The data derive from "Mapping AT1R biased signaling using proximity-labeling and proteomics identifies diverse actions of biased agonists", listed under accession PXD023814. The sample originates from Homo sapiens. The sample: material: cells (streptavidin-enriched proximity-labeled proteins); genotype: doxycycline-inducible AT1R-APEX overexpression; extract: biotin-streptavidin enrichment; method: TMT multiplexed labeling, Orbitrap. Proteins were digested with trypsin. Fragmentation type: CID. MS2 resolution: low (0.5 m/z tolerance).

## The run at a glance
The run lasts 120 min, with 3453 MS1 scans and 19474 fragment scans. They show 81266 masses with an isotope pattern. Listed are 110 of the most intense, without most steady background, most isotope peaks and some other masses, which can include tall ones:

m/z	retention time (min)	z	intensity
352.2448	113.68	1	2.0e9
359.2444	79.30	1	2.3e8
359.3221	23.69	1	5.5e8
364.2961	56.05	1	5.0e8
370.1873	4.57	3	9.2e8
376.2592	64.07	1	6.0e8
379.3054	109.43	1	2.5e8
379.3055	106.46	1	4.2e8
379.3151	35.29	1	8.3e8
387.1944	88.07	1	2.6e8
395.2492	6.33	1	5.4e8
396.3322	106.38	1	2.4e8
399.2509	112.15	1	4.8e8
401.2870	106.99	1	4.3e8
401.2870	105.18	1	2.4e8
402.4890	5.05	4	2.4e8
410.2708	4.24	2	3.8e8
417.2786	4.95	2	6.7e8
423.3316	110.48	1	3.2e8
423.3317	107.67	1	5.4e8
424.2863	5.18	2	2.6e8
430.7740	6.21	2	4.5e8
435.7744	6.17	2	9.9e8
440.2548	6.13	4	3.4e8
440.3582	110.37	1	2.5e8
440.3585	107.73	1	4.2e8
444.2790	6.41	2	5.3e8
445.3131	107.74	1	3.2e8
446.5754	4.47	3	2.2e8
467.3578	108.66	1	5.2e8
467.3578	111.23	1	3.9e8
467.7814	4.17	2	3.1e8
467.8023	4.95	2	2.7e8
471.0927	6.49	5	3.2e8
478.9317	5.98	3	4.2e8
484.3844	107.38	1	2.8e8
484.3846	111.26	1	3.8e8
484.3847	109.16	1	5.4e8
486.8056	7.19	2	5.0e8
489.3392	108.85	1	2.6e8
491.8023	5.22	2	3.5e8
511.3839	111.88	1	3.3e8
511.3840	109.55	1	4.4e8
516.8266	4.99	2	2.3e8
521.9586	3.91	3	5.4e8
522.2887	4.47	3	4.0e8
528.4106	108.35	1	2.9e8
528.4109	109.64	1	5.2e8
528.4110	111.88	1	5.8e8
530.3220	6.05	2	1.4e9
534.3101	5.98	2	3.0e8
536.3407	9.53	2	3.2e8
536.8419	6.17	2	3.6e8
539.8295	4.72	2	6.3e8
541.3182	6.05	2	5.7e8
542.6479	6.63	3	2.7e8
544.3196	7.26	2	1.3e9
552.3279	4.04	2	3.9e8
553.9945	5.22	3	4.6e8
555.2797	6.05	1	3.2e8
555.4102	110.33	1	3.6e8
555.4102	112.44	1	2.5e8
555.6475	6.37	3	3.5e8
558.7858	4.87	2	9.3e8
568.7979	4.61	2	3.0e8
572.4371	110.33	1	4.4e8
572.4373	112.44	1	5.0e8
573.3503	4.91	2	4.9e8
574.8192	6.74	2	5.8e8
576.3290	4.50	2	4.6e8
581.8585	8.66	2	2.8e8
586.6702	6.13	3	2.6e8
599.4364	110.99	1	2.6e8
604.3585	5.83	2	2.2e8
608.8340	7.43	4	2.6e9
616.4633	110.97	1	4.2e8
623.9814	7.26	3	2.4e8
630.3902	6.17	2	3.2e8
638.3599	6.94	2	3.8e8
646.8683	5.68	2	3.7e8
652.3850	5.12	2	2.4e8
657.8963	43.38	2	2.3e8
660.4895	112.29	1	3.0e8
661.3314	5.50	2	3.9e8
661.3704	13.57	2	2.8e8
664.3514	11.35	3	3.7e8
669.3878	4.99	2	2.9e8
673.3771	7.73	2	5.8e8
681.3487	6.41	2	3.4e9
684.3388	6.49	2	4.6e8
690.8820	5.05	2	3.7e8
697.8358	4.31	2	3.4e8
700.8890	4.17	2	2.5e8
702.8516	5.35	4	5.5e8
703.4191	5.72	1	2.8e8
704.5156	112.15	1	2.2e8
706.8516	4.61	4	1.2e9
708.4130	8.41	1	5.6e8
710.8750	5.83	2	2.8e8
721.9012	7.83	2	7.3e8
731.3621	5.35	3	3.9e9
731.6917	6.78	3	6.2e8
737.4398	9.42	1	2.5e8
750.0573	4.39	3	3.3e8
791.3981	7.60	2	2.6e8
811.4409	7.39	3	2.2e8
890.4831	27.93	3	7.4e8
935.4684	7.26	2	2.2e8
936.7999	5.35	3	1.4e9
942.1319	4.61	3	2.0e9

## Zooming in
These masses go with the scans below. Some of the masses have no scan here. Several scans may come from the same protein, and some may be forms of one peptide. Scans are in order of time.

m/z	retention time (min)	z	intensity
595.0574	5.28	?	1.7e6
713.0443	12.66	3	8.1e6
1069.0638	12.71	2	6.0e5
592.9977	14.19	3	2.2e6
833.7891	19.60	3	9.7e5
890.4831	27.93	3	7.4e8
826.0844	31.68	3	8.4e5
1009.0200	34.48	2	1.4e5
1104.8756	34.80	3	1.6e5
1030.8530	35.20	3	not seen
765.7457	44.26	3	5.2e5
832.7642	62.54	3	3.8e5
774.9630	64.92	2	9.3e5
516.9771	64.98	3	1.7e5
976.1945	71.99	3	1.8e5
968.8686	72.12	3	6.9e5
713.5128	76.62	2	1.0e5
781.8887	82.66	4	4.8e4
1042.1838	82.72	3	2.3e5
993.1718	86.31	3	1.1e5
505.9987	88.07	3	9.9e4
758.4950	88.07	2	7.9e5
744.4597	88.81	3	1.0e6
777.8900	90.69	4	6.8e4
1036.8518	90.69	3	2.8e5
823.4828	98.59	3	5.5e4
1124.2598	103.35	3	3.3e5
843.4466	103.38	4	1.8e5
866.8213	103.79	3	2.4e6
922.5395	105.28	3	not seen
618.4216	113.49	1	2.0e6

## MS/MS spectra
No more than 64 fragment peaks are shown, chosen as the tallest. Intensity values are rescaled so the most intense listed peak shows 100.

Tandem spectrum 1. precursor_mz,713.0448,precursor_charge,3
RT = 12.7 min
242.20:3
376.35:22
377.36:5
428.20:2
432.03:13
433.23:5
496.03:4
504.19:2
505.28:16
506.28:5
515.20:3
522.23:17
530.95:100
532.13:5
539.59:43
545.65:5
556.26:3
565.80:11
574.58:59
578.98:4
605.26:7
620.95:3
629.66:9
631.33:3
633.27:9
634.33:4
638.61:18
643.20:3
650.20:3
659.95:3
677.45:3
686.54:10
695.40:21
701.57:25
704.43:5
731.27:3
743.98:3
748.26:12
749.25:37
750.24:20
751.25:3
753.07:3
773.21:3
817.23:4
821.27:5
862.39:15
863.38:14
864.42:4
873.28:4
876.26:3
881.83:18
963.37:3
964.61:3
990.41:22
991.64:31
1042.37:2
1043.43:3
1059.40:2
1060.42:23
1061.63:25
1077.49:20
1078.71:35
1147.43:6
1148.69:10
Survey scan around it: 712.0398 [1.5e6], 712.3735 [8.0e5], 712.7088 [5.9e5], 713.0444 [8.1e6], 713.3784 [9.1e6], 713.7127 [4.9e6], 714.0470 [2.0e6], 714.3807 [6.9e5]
Interpretation: [+229.1629]-FSEGVLQSPSQDQEK[+229.1629]
Estimated confidence: 99%
Runners-up: nothing close
From: 182 kDa tankyrase-1-binding protein (TNKS1BP1, Q9C0C2)
Fragment assignments:
  376.35 y1
  377.36 y1+i
  505.28 y2
  506.28 y2+i
  522.23 y7-17(2+) or y7-18(2+)
  530.95 y7(2+)
  539.59 b8(2+)
  574.58 y8(2+)
  629.66 y9-17(2+) or y9-18(2+)
  631.33 b10(2+)
  633.27 y3
  634.33 y3+i
  638.61 y9(2+)
  650.20 b4
  686.54 b11-18(2+) or y10-17(2+)
  695.40 b11(2+)
  748.26 y4
  749.25 b5
  750.24 b5+i
  862.39 b6
  876.26 y5
  881.83 b14(2+)
  963.37 y6
  990.41 b7
  1043.43 y7-17
  1060.42 y7
  1077.49 b8
  1147.43 y8

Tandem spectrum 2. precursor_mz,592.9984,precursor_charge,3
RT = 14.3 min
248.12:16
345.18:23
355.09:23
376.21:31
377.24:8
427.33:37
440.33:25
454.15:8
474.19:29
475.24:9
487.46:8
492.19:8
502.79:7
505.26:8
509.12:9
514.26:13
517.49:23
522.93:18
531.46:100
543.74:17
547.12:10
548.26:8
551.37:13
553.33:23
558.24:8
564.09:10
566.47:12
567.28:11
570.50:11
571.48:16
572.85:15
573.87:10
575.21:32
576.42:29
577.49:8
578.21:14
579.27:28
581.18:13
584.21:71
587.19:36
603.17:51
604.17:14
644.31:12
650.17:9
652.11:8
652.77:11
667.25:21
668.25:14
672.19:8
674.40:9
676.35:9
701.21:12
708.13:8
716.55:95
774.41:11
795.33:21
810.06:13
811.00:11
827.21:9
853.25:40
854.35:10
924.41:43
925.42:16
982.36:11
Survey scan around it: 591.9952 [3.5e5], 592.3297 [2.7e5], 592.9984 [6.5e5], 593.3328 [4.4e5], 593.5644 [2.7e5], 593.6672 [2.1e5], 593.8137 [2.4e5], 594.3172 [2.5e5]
Interpretation: [+229.1629]-PLLNQEHLEELGR
Estimated confidence: 99%
Runners-up: nothing close
From: Solute carrier family 26 member 6 (SLC26A6, Q9BXS9)
Fragment assignments:
  345.18 y3
  427.33 y7(2+)
  440.33 b2
  474.19 y4
  475.24 y4+i
  492.19 y8(2+)
  531.46 b7(2+)
  553.33 b3
  587.19 prec-18(3+)
  603.17 y5
  604.17 y5+i
  667.25 b4
  716.55 b10(2+) or y6
  795.33 b5
  853.25 y7
  854.35 y7+i
  924.41 b6
  925.42 b6+i
  982.36 y8

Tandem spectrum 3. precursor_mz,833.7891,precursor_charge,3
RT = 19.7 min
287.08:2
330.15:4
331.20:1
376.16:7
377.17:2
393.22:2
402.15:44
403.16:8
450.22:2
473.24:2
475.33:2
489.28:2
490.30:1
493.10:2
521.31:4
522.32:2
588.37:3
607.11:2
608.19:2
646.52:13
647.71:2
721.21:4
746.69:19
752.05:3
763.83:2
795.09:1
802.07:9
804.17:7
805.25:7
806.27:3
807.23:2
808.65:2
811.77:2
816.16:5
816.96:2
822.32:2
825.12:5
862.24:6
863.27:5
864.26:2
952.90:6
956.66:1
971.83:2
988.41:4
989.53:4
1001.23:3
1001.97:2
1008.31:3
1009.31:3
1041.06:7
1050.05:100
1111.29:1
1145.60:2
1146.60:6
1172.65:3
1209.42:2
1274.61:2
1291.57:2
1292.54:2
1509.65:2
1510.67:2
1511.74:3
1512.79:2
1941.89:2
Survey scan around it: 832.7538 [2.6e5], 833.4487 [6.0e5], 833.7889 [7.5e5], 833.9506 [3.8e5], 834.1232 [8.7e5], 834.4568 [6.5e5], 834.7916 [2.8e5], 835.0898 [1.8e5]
Interpretation: [+229.1629]-GDPPPISDAEFRPSSEIVK[+229.1629]
Estimated confidence: 99%
Runners-up: nothing close
From: Pleckstrin homology domain-containing family G member 3 (PLEKHG3, A1L390)
Fragment assignments:
  287.08 b1
  376.16 y1
  377.17 y1+i
  402.15 b2
  403.16 b2+i
  588.37 y3
  646.52 y9(2+)
  746.69 y11(2+)
  805.25 b13(2+)
  952.90 y15(2+)
  988.41 y7
  1008.31 b8
  1050.05 y17(2+)
  1291.57 y9
  1511.74 b12
  1512.79 b12+i

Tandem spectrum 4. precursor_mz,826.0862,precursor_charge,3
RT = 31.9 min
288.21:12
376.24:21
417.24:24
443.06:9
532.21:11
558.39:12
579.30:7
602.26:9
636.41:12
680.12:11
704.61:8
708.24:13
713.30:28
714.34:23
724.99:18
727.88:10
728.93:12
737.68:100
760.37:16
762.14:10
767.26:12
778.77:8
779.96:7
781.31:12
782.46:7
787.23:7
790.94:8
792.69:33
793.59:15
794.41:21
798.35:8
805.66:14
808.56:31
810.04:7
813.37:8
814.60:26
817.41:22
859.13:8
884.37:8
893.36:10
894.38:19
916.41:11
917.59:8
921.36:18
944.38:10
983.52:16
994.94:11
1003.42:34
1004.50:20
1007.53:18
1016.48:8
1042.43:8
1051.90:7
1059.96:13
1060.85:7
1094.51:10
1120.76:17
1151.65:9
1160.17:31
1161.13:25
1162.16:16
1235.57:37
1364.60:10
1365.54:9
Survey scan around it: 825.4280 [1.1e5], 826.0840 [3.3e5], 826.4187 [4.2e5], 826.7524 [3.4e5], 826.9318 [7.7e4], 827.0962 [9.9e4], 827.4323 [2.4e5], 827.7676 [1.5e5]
Interpretation: [+229.1629]-ESGVGQTDWSGVEAGEFLK[+229.1629] + a sodium ion in place of a proton (+21.982 Da) (site open)
Estimated confidence: 90%
Runners-up: nothing close
From: 182 kDa tankyrase-1-binding protein (TNKS1BP1, Q9C0C2)
Fragment assignments:
  376.24 y1
  602.26 b4
  636.41 y3
  737.68 y11(2+)
  787.23 b6
  792.69 b13(2+)
  893.36 y6
  921.36 b16(2+)
  994.94 b17(2+)
  1003.42 b8
  1004.50 b8+i
  1016.48 y17(2+)
  1059.96 y18(2+)

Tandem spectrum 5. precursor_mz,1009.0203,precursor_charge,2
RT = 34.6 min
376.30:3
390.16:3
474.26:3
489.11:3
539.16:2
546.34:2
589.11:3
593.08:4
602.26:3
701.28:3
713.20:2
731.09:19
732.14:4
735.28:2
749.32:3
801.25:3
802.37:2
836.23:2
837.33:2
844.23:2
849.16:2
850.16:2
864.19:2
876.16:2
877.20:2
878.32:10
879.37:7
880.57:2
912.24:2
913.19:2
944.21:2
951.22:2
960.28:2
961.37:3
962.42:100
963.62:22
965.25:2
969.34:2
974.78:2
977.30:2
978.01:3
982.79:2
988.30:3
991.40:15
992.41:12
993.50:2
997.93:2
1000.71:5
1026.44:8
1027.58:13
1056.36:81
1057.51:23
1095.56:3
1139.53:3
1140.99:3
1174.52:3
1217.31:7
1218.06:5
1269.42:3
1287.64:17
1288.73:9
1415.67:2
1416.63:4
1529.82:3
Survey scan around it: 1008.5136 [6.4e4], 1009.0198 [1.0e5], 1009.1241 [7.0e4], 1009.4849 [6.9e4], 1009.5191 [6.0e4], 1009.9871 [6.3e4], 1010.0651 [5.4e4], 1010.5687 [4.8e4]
Interpretation: [+229.1629]-C[+57.0215]VIFEIPGAPDDEAVR
Estimated confidence: 75%
Runners-up: nothing close
From: Splicing factor 45 (RBM17, Q96I25), if the peptide is right
Fragment assignments:
  390.16 b1
  474.26 y4
  489.11 b2
  589.11 y5
  602.26 b3
  749.32 b4
  801.25 y7
  878.32 b5
  879.37 b5+i
  912.24 y9-17
  991.40 b6
  1026.44 y10
  1139.53 y11
  1415.67 y13

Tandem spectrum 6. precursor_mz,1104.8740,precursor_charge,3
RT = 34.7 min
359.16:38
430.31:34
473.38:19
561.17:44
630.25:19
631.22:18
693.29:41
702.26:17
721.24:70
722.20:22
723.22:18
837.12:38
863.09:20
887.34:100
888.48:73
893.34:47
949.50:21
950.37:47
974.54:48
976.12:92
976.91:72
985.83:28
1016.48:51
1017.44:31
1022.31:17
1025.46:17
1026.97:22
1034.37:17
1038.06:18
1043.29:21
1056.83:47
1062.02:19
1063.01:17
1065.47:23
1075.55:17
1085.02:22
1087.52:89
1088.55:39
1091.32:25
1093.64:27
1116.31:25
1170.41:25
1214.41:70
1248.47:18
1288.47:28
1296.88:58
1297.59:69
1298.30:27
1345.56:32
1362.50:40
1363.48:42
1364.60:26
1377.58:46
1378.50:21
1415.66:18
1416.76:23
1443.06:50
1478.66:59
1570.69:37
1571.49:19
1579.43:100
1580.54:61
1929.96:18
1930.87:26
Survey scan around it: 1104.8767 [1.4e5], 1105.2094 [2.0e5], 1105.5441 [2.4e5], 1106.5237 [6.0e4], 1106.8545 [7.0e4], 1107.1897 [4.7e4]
Interpretation: [+229.1629]-EAMC[+57.0215]PGVSGEDSSLLLATQVEGQATNLQR with a sodium ion in place of a proton (+21.982 Da); the site is not settled
Estimated confidence: 40%
Runners-up: nothing close
From: Junction plakoglobin (JUP, P14923), if the peptide is right
Fragment assignments:
  359.16 b1
  430.31 b2
  561.17 b3
  702.26 y6
  721.24 b4
  722.20 b4+i
  887.34 y8
  888.48 y8+i
  893.34 b15(2+)
  949.50 b16(2+)
  974.54 b7
  976.12 b17-18(2+)
  1016.48 y9
  1017.44 y9+i
  1022.31 y19(2+)
  1026.97 b18-18(2+) or b18-17(2+)
  1170.41 y22(2+)
  1248.47 y24(2+)
  1296.88 y25(2+)
  1415.66 y13

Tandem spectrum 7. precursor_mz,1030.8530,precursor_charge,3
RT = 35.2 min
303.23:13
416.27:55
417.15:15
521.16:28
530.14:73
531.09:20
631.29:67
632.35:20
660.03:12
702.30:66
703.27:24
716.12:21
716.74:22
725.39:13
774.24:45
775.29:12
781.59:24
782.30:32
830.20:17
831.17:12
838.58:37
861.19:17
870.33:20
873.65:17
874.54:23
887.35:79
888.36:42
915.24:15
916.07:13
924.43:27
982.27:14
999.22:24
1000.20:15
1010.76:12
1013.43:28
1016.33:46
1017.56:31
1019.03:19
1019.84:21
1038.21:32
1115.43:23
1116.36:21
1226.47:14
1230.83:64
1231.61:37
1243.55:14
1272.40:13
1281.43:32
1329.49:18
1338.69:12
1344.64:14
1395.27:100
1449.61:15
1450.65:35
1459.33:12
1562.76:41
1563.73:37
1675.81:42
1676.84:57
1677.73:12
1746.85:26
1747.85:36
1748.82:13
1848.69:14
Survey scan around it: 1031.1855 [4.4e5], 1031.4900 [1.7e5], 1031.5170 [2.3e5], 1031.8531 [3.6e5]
Interpretation: [+229.1629]-MC[+57.0215]PGVSGEDSSLLLATQVEGQATNLQR
Estimated confidence: 99%
Runners-up: nothing close
From: Junction plakoglobin (JUP, P14923)
Fragment assignments:
  303.23 y2
  416.27 y3
  417.15 y3+i
  521.16 b2
  530.14 y4
  531.09 y4+i
  631.29 y5
  632.35 y5+i
  702.30 y6
  703.27 y6+i
  725.39 b12(2+)
  774.24 b5
  775.29 b5+i
  782.30 b13(2+)
  830.20 y7
  838.58 b14(2+)
  861.19 b6
  870.33 y8-17
  887.35 y8
  888.36 y8+i
  924.43 b16(2+)
  1013.43 y19-18(2+)
  1016.33 y9
  1038.21 b18(2+)
  1115.43 y10
  1226.47 y11-17
  1230.83 b22(2+)
  1243.55 y11
  1281.43 b23(2+)
  1344.64 y12
  1449.61 b12
  1562.76 b13
  1563.73 b13+i
  1675.81 b14
  1746.85 b15

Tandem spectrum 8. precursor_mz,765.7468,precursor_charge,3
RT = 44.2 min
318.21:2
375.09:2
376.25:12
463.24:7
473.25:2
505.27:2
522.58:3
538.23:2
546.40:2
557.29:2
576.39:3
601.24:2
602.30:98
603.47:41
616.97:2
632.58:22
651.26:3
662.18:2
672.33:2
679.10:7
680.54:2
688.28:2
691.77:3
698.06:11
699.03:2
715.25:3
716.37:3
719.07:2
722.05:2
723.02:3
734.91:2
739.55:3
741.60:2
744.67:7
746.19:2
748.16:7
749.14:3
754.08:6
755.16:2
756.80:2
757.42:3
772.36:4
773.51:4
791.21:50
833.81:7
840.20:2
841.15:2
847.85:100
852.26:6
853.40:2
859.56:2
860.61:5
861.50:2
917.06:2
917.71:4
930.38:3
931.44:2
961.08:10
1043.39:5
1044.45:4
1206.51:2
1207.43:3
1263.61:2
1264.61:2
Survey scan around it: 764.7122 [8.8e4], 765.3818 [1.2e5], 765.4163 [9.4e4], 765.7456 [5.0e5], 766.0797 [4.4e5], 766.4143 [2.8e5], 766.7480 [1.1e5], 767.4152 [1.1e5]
Interpretation: [+229.1629]-TDIELEIYGMEGIPEK[+229.1629]
Estimated confidence: 99%
Runners-up: nothing close
From: BUB3-interacting and GLEBS motif-containing protein ZNF207 (ZNF207, O43670)
Fragment assignments:
  376.25 y1
  602.30 y3
  603.47 y3+i
  632.58 b9(2+)
  688.28 b4
  698.06 b10(2+)
  715.25 y4
  772.36 y5
  791.21 b12(2+)
  847.85 b13(2+)
  930.38 b6
  1043.39 b7
  1206.51 b8
  1263.61 b9

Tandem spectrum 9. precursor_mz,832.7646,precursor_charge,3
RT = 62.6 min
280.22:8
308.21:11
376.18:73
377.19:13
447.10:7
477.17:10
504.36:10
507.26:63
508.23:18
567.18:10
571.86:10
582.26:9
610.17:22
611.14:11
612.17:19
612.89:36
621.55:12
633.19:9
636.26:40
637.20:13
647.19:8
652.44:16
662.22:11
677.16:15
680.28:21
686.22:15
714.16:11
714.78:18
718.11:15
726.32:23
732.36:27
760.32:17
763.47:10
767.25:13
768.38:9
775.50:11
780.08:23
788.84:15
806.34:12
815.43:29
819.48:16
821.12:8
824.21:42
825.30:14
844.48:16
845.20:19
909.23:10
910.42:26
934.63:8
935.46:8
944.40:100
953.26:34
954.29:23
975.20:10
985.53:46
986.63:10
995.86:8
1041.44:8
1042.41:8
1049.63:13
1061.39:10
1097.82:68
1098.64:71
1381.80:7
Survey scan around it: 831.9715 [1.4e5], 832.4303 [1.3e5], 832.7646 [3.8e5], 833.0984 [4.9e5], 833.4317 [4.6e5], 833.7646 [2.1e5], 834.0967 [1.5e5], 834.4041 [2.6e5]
Interpretation: [+42.0106]-MEPPLPVGAQPLATVEGMEMK[+229.1629]
Estimated confidence: 99%
Runners-up: nothing close
From: Inositol polyphosphate 5-phosphatase OCRL (OCRL, Q01968)
Fragment assignments:
  376.18 y1
  377.19 y1+i
  477.17 y6(2+)
  507.26 y2
  508.23 y2+i
  610.17 b5
  611.14 b5+i
  612.89 y9(2+)
  636.26 y3
  637.20 y3+i
  718.11 y11(2+)
  763.47 b15-18(2+)
  767.25 y4
  806.34 b7
  824.21 y5
  825.30 y5+i
  944.40 y16(2+)
  953.26 y6
  954.29 y6+i
  995.86 b19(2+)
  1061.39 b20(2+)
  1097.82 y19(2+)

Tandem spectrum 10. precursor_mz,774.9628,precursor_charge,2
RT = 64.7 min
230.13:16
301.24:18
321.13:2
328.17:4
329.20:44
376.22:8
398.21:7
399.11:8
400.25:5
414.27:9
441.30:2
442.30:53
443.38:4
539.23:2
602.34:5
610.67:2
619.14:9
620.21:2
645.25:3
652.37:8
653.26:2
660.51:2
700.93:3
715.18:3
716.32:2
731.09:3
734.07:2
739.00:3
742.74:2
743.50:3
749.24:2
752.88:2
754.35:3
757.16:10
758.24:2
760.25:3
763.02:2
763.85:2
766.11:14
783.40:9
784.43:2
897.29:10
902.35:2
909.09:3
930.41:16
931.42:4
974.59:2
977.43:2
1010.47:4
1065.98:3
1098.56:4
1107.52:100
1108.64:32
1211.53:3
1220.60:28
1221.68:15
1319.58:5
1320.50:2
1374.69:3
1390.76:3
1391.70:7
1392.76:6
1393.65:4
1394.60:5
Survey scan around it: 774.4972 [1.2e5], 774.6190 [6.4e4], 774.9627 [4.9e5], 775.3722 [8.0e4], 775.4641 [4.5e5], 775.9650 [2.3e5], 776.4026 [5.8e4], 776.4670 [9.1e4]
Interpretation: [+229.1629]-VLPIMFPALYR
Estimated confidence: 99%
Runners-up: nothing close
From: Serine/threonine-protein phosphatase 2A 56 kDa regulatory subunit delta isoform (PPP2R5D, Q14738)
Fragment assignments:
  301.24 a1
  321.13 y2-17
  329.20 b1
  414.27 a2
  442.30 b2
  443.38 b2+i
  539.23 b3
  619.14 y5
  620.21 y5+i
  652.37 b4
  653.26 b4+i
  749.24 y6-17
  766.11 prec-18(2+)
  783.40 b5
  784.43 b5+i
  897.29 y7
  930.41 b6
  931.42 b6+i
  1010.47 y8
  1098.56 b8
  1107.52 y9
  1108.64 y9+i
  1211.53 b9
  1220.60 y10
  1221.68 y10+i
  1374.69 b10

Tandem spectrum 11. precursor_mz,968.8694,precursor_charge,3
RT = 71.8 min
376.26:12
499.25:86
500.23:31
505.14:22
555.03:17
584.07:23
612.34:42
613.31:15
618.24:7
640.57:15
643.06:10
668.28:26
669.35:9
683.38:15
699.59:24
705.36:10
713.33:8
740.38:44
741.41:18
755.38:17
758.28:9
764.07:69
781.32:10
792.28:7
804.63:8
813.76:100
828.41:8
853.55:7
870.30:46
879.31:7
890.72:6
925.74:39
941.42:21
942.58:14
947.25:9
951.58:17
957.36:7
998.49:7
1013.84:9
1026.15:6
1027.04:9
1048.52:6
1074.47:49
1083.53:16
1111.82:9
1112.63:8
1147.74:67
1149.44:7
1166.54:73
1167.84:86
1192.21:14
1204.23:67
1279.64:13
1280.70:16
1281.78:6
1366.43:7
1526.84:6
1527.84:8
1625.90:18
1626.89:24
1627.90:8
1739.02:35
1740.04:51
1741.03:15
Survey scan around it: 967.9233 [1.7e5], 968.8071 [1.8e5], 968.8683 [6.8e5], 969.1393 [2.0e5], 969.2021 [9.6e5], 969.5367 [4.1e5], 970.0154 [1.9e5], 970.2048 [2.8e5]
Interpretation: [+229.1629]-LEQLDLGGNDLEVLPDTLGALPNLR
Estimated confidence: 99%
Runners-up: nothing close
From: Protein scribble homolog (SCRIB, Q14160)
Fragment assignments:
  499.25 y4
  500.23 y4+i
  584.07 y11(2+)
  612.34 y5
  613.31 y5+i
  640.57 y12(2+)
  643.06 b10(2+)
  683.38 y6
  699.59 b11(2+)
  713.33 b4
  740.38 y7
  741.41 y7+i
  764.07 b12(2+)
  804.63 b13-18(2+)
  813.76 b13(2+)
  828.41 b5
  853.55 y8
  870.30 b14(2+)
  925.74 y17(2+)
  941.42 b6
  942.58 b6+i
  998.49 b7
  1027.04 b17(2+)
  1083.53 b18(2+)
  1111.82 b19(2+)
  1149.44 y11-17
  1166.54 y11
  1279.64 y12
  1526.84 b12
  1625.90 b13
  1739.02 b14

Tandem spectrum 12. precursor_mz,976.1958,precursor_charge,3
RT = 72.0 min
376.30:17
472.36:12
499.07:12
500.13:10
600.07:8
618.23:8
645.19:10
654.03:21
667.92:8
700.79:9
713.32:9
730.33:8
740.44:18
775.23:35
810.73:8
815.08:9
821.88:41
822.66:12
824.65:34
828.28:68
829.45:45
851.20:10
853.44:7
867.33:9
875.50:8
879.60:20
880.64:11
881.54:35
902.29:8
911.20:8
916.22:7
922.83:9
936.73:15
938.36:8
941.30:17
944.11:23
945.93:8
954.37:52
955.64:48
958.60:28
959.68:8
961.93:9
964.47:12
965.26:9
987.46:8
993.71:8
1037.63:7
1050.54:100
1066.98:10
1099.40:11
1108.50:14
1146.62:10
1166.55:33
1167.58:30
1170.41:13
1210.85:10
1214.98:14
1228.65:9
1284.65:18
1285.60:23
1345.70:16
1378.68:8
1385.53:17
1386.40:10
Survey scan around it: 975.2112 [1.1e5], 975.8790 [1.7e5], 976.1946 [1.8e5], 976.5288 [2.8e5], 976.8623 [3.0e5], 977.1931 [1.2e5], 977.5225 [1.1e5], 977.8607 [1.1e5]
Relative to scan 11, this peptide measures about 21.98 Da heavier. The peaks in common include scan 11's b4, b5, b6, y4, y7, y8 and y11. Moved by the same mass, divided by the ion's charge: that scan's b12(2+) to 775.23, b13(2+) to 824.65, y17(2+) to 936.73.
Interpretation: [+229.1629]-LEQLDLGGNDLEVLPDTLGALPNLR + a sodium ion in place of a proton (+21.982 Da) (site open)
Estimated confidence: 90%
Runners-up: nothing close
From: Protein scribble homolog (SCRIB, Q14160)
Fragment assignments:
  472.36 b2
  499.07 y4
  600.07 b3
  713.32 b4
  740.44 y7
  775.23 b12(2+)
  821.88 y15(2+)
  824.65 b13(2+)
  828.28 b5
  829.45 b5+i
  853.44 y8
  879.60 y16(2+)
  936.73 y17(2+)
  941.30 b6
  954.37 y9
  993.71 y19(2+)
  1050.54 y20(2+)
  1166.55 y11
  1167.58 y11+i
  1214.98 b21(2+)
  1284.65 b10
  1378.68 y13

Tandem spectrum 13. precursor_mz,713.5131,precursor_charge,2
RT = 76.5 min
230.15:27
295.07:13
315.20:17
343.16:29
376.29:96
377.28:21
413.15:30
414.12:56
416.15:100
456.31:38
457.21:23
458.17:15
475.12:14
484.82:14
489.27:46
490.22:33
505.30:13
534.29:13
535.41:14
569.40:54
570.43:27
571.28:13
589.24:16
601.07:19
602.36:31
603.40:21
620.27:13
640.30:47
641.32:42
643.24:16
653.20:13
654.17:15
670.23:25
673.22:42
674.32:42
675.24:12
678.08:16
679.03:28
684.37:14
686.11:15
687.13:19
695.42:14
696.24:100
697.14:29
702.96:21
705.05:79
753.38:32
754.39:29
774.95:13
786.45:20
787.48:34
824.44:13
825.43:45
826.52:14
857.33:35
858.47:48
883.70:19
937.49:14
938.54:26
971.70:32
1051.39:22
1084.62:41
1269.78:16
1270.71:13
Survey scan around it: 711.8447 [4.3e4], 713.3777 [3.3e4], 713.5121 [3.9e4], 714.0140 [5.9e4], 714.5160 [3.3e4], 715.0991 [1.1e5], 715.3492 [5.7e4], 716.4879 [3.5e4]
Interpretation: [+229.1629]-ILIAIALIK[+229.1629]
Estimated confidence: 99%
Runners-up: nothing close
From: Choline transporter-like protein 2 (SLC44A2, Q8IWA5)
Fragment assignments:
  315.20 a1
  343.16 b1
  376.29 y1
  377.28 y1+i
  456.31 b2
  489.27 y2
  569.40 b3
  570.43 b3+i
  602.36 y3
  640.30 b4
  673.22 y4
  753.38 b5
  786.45 y5
  824.44 b6
  857.33 y6
  937.49 b7

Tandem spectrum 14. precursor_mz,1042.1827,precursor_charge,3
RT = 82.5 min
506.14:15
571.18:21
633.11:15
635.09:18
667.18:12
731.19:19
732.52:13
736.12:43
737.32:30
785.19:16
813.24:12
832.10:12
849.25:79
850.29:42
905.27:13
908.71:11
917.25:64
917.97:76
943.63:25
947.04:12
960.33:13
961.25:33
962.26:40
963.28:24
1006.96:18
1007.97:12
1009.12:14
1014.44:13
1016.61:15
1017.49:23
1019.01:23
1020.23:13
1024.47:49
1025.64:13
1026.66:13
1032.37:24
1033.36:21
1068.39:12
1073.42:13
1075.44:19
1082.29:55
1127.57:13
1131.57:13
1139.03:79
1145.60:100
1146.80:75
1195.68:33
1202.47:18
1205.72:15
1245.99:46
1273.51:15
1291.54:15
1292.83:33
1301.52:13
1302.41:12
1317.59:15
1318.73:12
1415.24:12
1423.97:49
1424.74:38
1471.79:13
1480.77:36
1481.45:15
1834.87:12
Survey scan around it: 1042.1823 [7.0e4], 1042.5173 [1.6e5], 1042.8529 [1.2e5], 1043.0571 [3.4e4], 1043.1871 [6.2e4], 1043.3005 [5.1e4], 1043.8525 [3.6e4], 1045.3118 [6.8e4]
Interpretation: [+229.1629]-LC[+57.0215]EVTEAIGDC[+57.0215]ENLSELILTENLLM[+15.9949]
Estimated confidence: 99%
Runners-up: nothing close
From: Protein scribble homolog (SCRIB, Q14160)
Fragment assignments:
  506.14 y4
  635.09 y5
  731.19 b4
  736.12 y6
  832.10 b5 or y7-17
  849.25 y7
  850.29 y7+i
  917.25 b14(2+)
  961.25 b6 or b15(2+)
  962.26 y8
  963.28 y8+i
  1014.44 b7-18
  1032.37 b7
  1075.44 y9
  1082.29 b17(2+)
  1139.03 b18(2+)
  1145.60 b8
  1202.47 b9
  1245.99 b20(2+)
  1273.51 y11-18
  1291.54 y11
  1317.59 b10
  1318.73 b10+i
  1423.97 b23(2+)

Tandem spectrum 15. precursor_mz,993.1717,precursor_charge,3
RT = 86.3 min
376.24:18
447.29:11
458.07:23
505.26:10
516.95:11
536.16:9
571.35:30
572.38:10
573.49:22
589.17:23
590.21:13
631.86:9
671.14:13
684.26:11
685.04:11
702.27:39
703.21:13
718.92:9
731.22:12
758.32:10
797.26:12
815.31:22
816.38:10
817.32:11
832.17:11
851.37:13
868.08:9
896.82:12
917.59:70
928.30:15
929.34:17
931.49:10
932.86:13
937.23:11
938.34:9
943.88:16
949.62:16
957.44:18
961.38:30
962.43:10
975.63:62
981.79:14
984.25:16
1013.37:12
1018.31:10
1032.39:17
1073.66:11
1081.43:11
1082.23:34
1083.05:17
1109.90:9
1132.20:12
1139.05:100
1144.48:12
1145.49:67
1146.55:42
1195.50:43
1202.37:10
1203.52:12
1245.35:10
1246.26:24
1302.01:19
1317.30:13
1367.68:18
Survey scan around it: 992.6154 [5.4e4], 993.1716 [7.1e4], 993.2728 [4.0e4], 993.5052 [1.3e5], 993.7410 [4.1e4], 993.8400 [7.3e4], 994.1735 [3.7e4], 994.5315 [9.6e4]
Against scan 14, this peptide measures about 147.03 Da lighter. The peaks in common include scan 14's b4, b7, b8, b14(2+) and b17(2+). Shifted by that mass: that scan's y6 to 589.17 (y5 here), y7 to 702.27 (y6 here), y8 to 815.31 (y7 here), y11 to 1144.48 (y10 here).
Interpretation: [+229.1629]-LC[+57.0215]EVTEAIGDC[+57.0215]ENLSELILTENLL
Estimated confidence: 99%
Runners-up: nothing close
From: Protein scribble homolog (SCRIB, Q14160)
Fragment assignments:
  589.17 y5
  684.26 y6-18
  702.27 y6
  703.21 y6+i
  731.22 b4
  815.31 y7
  816.38 y7+i
  917.59 b14(2+)
  961.38 b6
  962.43 b6+i
  1032.39 b7
  1082.23 b17(2+)
  1144.48 y10
  1145.49 b8
  1146.55 b8+i
  1195.50 b19(2+)

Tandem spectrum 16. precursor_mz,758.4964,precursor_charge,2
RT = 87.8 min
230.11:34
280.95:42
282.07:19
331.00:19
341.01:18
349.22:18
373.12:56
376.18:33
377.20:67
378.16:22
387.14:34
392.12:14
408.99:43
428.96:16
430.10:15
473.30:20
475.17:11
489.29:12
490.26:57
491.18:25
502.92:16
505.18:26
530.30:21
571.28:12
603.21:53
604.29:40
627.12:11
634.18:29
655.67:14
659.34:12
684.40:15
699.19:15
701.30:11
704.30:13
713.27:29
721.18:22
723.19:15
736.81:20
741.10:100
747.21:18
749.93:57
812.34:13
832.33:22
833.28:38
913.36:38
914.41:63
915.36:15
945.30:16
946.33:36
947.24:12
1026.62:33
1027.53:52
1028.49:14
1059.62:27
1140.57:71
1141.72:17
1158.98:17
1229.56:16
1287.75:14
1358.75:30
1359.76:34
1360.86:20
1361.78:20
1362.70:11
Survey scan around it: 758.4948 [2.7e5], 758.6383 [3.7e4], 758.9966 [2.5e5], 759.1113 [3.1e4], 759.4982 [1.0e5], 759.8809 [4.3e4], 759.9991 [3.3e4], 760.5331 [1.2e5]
Interpretation: [+229.1629]-FLITQILVALR
Estimated confidence: 99%
Runners-up: nothing close
From: Serine/threonine-protein kinase D2 (PRKD2, Q9BZL6) (or a close relative)
Fragment assignments:
  349.22 a1
  377.20 b1
  378.16 b1+i
  490.26 b2
  491.18 b2+i
  571.28 y5
  603.21 b3
  684.40 y6
  704.30 b4
  749.93 prec-18(2+)
  812.34 y7
  832.33 b5
  913.36 y8
  1026.62 y9

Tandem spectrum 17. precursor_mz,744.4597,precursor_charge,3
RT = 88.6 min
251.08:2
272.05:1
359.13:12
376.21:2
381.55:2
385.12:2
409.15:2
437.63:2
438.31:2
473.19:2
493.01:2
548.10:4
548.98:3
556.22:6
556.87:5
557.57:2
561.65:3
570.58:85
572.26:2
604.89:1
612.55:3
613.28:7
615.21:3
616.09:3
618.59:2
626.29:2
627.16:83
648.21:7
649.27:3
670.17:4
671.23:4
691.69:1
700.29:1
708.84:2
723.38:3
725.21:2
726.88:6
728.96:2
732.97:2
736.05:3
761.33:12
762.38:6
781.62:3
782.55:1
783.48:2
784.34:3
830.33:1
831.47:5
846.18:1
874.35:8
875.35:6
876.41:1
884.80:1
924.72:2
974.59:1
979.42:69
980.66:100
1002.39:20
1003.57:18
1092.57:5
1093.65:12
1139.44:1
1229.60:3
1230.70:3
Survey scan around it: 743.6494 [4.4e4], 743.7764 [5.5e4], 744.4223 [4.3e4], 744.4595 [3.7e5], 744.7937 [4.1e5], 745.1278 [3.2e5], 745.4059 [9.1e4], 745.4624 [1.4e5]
Interpretation: [+229.1629]-AYALLLQHLPVLVWLPR
Estimated confidence: 99%
Runners-up: nothing close
From: Solute carrier family 26 member 6 (SLC26A6, Q9BXS9)
Fragment assignments:
  272.05 y2
  385.12 y3
  570.58 b8(2+)
  615.21 y10(2+)
  627.16 b9(2+)
  648.21 b4
  649.27 b4+i
  670.17 y5
  761.33 b5
  762.38 b5+i
  874.35 b6
  875.35 b6+i
  979.42 y8
  980.66 b15(2+)
  1002.39 b7
  1092.57 y9
  1229.60 y10

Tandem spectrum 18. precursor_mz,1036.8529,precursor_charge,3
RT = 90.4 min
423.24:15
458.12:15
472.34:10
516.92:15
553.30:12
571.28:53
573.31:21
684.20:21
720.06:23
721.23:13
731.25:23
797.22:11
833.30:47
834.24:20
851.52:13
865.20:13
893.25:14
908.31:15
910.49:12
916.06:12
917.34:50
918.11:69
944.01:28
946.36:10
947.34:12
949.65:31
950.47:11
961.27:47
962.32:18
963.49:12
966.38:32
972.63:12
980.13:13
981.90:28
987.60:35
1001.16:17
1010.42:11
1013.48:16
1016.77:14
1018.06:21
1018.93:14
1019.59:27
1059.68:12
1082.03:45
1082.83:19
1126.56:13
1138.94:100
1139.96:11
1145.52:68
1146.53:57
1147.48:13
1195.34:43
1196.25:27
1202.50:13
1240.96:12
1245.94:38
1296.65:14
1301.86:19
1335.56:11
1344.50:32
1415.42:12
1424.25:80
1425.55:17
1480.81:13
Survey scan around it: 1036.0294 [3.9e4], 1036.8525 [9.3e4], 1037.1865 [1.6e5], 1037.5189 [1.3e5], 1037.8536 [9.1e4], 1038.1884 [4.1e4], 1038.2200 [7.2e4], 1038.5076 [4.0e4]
Relative to scan 14, this peptide measures about 15.99 Da lighter. Shared peaks include scan 14's b4, b8, b9, b14(2+), b17(2+), b18(2+) and b20(2+). Moved by the same mass: that scan's y7 to 833.30, y8 to 946.36.
Interpretation: [+229.1629]-LC[+57.0215]EVTEAIGDC[+57.0215]ENLSELILTENLLM
Estimated confidence: 90%
Runners-up: nothing close
From: Protein scribble homolog (SCRIB, Q14160)
Fragment assignments:
  731.25 b4
  833.30 y7
  834.24 y7+i
  908.31 b14-18(2+)
  917.34 b14(2+)
  946.36 y8
  961.27 b6 or b15(2+)
  1082.03 b17(2+)
  1138.94 b18(2+)
  1145.52 b8
  1146.53 b8+i
  1195.34 b19(2+)
  1202.50 b9
  1245.94 b20(2+)

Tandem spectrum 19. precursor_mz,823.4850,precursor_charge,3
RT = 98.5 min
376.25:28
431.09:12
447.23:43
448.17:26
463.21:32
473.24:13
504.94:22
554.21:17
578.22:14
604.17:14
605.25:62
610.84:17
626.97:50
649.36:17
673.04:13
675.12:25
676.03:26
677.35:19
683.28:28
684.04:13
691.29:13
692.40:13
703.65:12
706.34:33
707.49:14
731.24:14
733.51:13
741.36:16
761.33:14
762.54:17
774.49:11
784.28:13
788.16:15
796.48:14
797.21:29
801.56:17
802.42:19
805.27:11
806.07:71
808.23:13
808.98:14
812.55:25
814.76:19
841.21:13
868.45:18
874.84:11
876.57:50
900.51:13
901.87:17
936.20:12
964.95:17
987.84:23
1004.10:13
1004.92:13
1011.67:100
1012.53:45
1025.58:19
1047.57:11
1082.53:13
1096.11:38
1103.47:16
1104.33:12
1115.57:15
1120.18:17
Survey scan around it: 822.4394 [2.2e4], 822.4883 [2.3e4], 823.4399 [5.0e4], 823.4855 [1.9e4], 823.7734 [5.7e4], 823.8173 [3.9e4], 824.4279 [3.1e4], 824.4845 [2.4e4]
Interpretation: [+229.1629]-C[+57.0215]AILTTLIHLVQGLGADSK[+229.1629]
Estimated confidence: 99%
Runners-up: nothing close
From: Importin-11 (IPO11, Q9UI26)
Fragment assignments:
  376.25 y1
  463.21 y2
  578.22 y3
  626.97 b9(2+)
  649.36 y4
  677.35 y11(2+)
  706.34 y5
  707.49 y5+i
  797.21 b12(2+)
  802.42 y6-17
  841.21 y14(2+)
  876.57 y7
  1047.57 b18(2+)
  1115.57 b8

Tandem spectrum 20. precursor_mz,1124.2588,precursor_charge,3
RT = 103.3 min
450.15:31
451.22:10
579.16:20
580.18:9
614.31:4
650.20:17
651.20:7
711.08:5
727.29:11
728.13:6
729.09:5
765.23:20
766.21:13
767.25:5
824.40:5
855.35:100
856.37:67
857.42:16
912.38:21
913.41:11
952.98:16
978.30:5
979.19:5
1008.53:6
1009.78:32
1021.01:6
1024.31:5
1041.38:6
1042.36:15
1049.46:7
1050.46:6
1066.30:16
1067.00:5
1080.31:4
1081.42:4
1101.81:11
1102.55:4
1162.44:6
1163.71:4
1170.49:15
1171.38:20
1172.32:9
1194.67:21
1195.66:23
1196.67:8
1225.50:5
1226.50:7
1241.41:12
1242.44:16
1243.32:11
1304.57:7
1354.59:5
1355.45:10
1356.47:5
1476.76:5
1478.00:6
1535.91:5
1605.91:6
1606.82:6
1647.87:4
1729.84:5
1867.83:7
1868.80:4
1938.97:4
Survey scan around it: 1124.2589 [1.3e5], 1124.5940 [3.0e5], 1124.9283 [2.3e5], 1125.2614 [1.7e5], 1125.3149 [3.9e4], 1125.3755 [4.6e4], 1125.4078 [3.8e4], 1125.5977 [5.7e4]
Interpretation: [+229.1629]-LAEALQPELPLELGEAILAEEFDAEFQR
Estimated confidence: 99%
Runners-up: nothing close
From: Protein adenylyltransferase SelO, mitochondrial (SELENOO, Q9BVL4)
Fragment assignments:
  450.15 y3
  451.22 y3+i
  579.16 y4
  580.18 y4+i
  614.31 b4
  650.20 y5
  651.20 y5+i
  727.29 b5
  728.13 b5+i
  765.23 y6
  855.35 b6
  856.37 b6+i
  912.38 y7
  913.41 y7+i
  952.98 b16(2+)
  1024.31 y8-17
  1041.38 y8
  1170.49 y9
  1194.67 b9
  1241.41 y10
  1354.59 y11

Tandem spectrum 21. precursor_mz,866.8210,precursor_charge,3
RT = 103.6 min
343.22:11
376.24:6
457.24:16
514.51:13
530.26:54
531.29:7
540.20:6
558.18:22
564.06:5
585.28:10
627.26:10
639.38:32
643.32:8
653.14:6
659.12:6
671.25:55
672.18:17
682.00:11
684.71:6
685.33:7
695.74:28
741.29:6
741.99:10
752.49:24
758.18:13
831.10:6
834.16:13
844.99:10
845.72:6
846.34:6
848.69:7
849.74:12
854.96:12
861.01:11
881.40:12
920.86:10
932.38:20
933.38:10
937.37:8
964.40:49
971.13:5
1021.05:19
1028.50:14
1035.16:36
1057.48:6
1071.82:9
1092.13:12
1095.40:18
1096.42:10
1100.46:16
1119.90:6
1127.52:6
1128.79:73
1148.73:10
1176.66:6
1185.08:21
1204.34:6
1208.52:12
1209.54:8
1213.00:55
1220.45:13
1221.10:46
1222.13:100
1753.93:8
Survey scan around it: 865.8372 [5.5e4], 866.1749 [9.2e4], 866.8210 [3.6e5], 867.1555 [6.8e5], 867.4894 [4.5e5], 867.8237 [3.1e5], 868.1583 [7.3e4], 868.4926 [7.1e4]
Interpretation: no confident match

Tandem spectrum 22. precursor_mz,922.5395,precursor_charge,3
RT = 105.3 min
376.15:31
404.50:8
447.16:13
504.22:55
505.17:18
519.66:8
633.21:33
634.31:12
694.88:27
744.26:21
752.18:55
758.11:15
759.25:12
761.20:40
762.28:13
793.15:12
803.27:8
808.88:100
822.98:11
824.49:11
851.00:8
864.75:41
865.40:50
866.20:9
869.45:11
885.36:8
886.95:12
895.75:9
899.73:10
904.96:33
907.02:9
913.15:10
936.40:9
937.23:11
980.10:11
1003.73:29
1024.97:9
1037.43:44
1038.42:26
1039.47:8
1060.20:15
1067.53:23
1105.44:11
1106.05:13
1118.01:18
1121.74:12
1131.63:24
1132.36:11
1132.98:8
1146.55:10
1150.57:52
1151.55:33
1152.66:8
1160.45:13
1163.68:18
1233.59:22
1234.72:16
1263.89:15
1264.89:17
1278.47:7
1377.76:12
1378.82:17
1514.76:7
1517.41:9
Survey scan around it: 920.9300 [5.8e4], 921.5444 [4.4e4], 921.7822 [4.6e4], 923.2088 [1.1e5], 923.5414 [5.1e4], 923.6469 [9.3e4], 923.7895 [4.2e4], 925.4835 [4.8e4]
Interpretation: [+229.1629]-VLFYAITTLHNLLLYQEGAK[+229.1629]
Estimated confidence: 99%
Runners-up: nothing close
From: Junction plakoglobin (JUP, P14923)
Fragment assignments:
  376.15 y1
  447.16 y2
  504.22 y3
  505.17 y3+i
  633.21 y4
  634.31 y4+i
  694.88 b10(2+)
  744.26 y5-17
  752.18 b11(2+) or b4
  758.11 y11(2+)
  761.20 y5
  762.28 y5+i
  808.88 b12(2+)
  864.75 y13(2+) or b13(2+)
  936.40 b6
  1037.43 y7 or b7
  1067.53 b16(2+)
  1131.63 b17(2+)
  1150.57 y8
  1151.55 y8+i
  1160.45 b18(2+)
  1233.59 b9-18
  1234.72 b9-18+i
  1377.76 y10
  1514.76 y11

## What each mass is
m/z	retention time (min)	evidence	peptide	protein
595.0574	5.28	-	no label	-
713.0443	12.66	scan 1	[+229.1629]-FSEGVLQSPSQDQEK[+229.1629]	TNKS1BP1
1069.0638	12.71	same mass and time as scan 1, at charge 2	[+229.1629]-FSEGVLQSPSQDQEK[+229.1629]	TNKS1BP1
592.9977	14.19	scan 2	[+229.1629]-PLLNQEHLEELGR	SLC26A6
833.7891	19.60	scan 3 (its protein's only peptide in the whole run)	[+229.1629]-GDPPPISDAEFRPSSEIVK[+229.1629]	PLEKHG3 (rests on one peptide)
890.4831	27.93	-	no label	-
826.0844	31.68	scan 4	[+229.1629]-ESGVGQTDWSGVEAGEFLK[+229.1629] plus a sodium ion in place of a proton (+21.982 Da), site not determined	TNKS1BP1
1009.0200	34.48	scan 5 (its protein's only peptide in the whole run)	[+229.1629]-C[+57.0215]VIFEIPGAPDDEAVR (uncertain)	RBM17, if the peptide is right (rests on one peptide)
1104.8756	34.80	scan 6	[+229.1629]-EAMC[+57.0215]PGVSGEDSSLLLATQVEGQATNLQR with a sodium ion in place of a proton (+21.982 Da); the site is not settled (only a guess)	JUP, if the peptide is right
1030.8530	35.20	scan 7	[+229.1629]-MC[+57.0215]PGVSGEDSSLLLATQVEGQATNLQR	JUP
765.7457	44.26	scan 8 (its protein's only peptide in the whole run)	[+229.1629]-TDIELEIYGMEGIPEK[+229.1629]	ZNF207 (rests on one peptide)
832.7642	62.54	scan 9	[+42.0106]-MEPPLPVGAQPLATVEGMEMK[+229.1629]	OCRL
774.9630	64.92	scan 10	[+229.1629]-VLPIMFPALYR	PPP2R5D
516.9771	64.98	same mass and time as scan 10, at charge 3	[+229.1629]-VLPIMFPALYR	PPP2R5D
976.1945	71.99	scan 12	[+229.1629]-LEQLDLGGNDLEVLPDTLGALPNLR and a sodium ion in place of a proton (+21.982 Da), position not fixed by the fragments	SCRIB
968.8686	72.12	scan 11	[+229.1629]-LEQLDLGGNDLEVLPDTLGALPNLR	SCRIB
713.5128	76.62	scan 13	[+229.1629]-ILIAIALIK[+229.1629]	SLC44A2
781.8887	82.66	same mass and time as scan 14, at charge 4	[+229.1629]-LC[+57.0215]EVTEAIGDC[+57.0215]ENLSELILTENLLM[+15.9949]	SCRIB
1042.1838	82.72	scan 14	[+229.1629]-LC[+57.0215]EVTEAIGDC[+57.0215]ENLSELILTENLLM[+15.9949]	SCRIB
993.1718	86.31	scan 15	[+229.1629]-LC[+57.0215]EVTEAIGDC[+57.0215]ENLSELILTENLL	SCRIB
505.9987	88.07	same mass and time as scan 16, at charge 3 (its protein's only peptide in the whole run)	[+229.1629]-FLITQILVALR	PRKD2 (or a close relative) (rests on one peptide)
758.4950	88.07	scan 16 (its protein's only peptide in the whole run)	[+229.1629]-FLITQILVALR	PRKD2 (or a close relative) (rests on one peptide)
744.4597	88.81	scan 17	[+229.1629]-AYALLLQHLPVLVWLPR	SLC26A6
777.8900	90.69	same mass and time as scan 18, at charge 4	[+229.1629]-LC[+57.0215]EVTEAIGDC[+57.0215]ENLSELILTENLLM	SCRIB
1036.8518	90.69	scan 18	[+229.1629]-LC[+57.0215]EVTEAIGDC[+57.0215]ENLSELILTENLLM	SCRIB
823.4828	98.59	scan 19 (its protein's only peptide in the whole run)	[+229.1629]-C[+57.0215]AILTTLIHLVQGLGADSK[+229.1629]	IPO11 (rests on one peptide)
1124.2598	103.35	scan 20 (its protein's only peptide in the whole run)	[+229.1629]-LAEALQPELPLELGEAILAEEFDAEFQR	SELENOO (rests on one peptide)
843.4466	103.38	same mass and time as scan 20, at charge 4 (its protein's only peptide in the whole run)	[+229.1629]-LAEALQPELPLELGEAILAEEFDAEFQR	SELENOO (rests on one peptide)
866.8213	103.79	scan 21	no label	-
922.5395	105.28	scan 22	[+229.1629]-VLFYAITTLHNLLLYQEGAK[+229.1629]	JUP
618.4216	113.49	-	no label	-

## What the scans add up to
- Scans 1 and 4: 2 peptides of 182 kDa tankyrase-1-binding protein (TNKS1BP1, Q9C0C2). These scans cover residues 428-442 and 1252-1270 of its 1729 residues.
- Scans 2 and 17: 2 peptides of Solute carrier family 26 member 6 (SLC26A6, Q9BXS9). These scans cover residues 34-46 and 67-83 of its 759 residues.
- Scans 7 and 22: 2 peptides of Junction plakoglobin (JUP, P14923). These scans cover residues 89-115 and 242-261 of its 745 residues. Scan 6 may belong here too.
- Scans 11, 12, 14, 15 and 18: 3 peptides of Protein scribble homolog (SCRIB, Q14160). These scans cover residues 176-200 and 278-302 of its 1655 residues.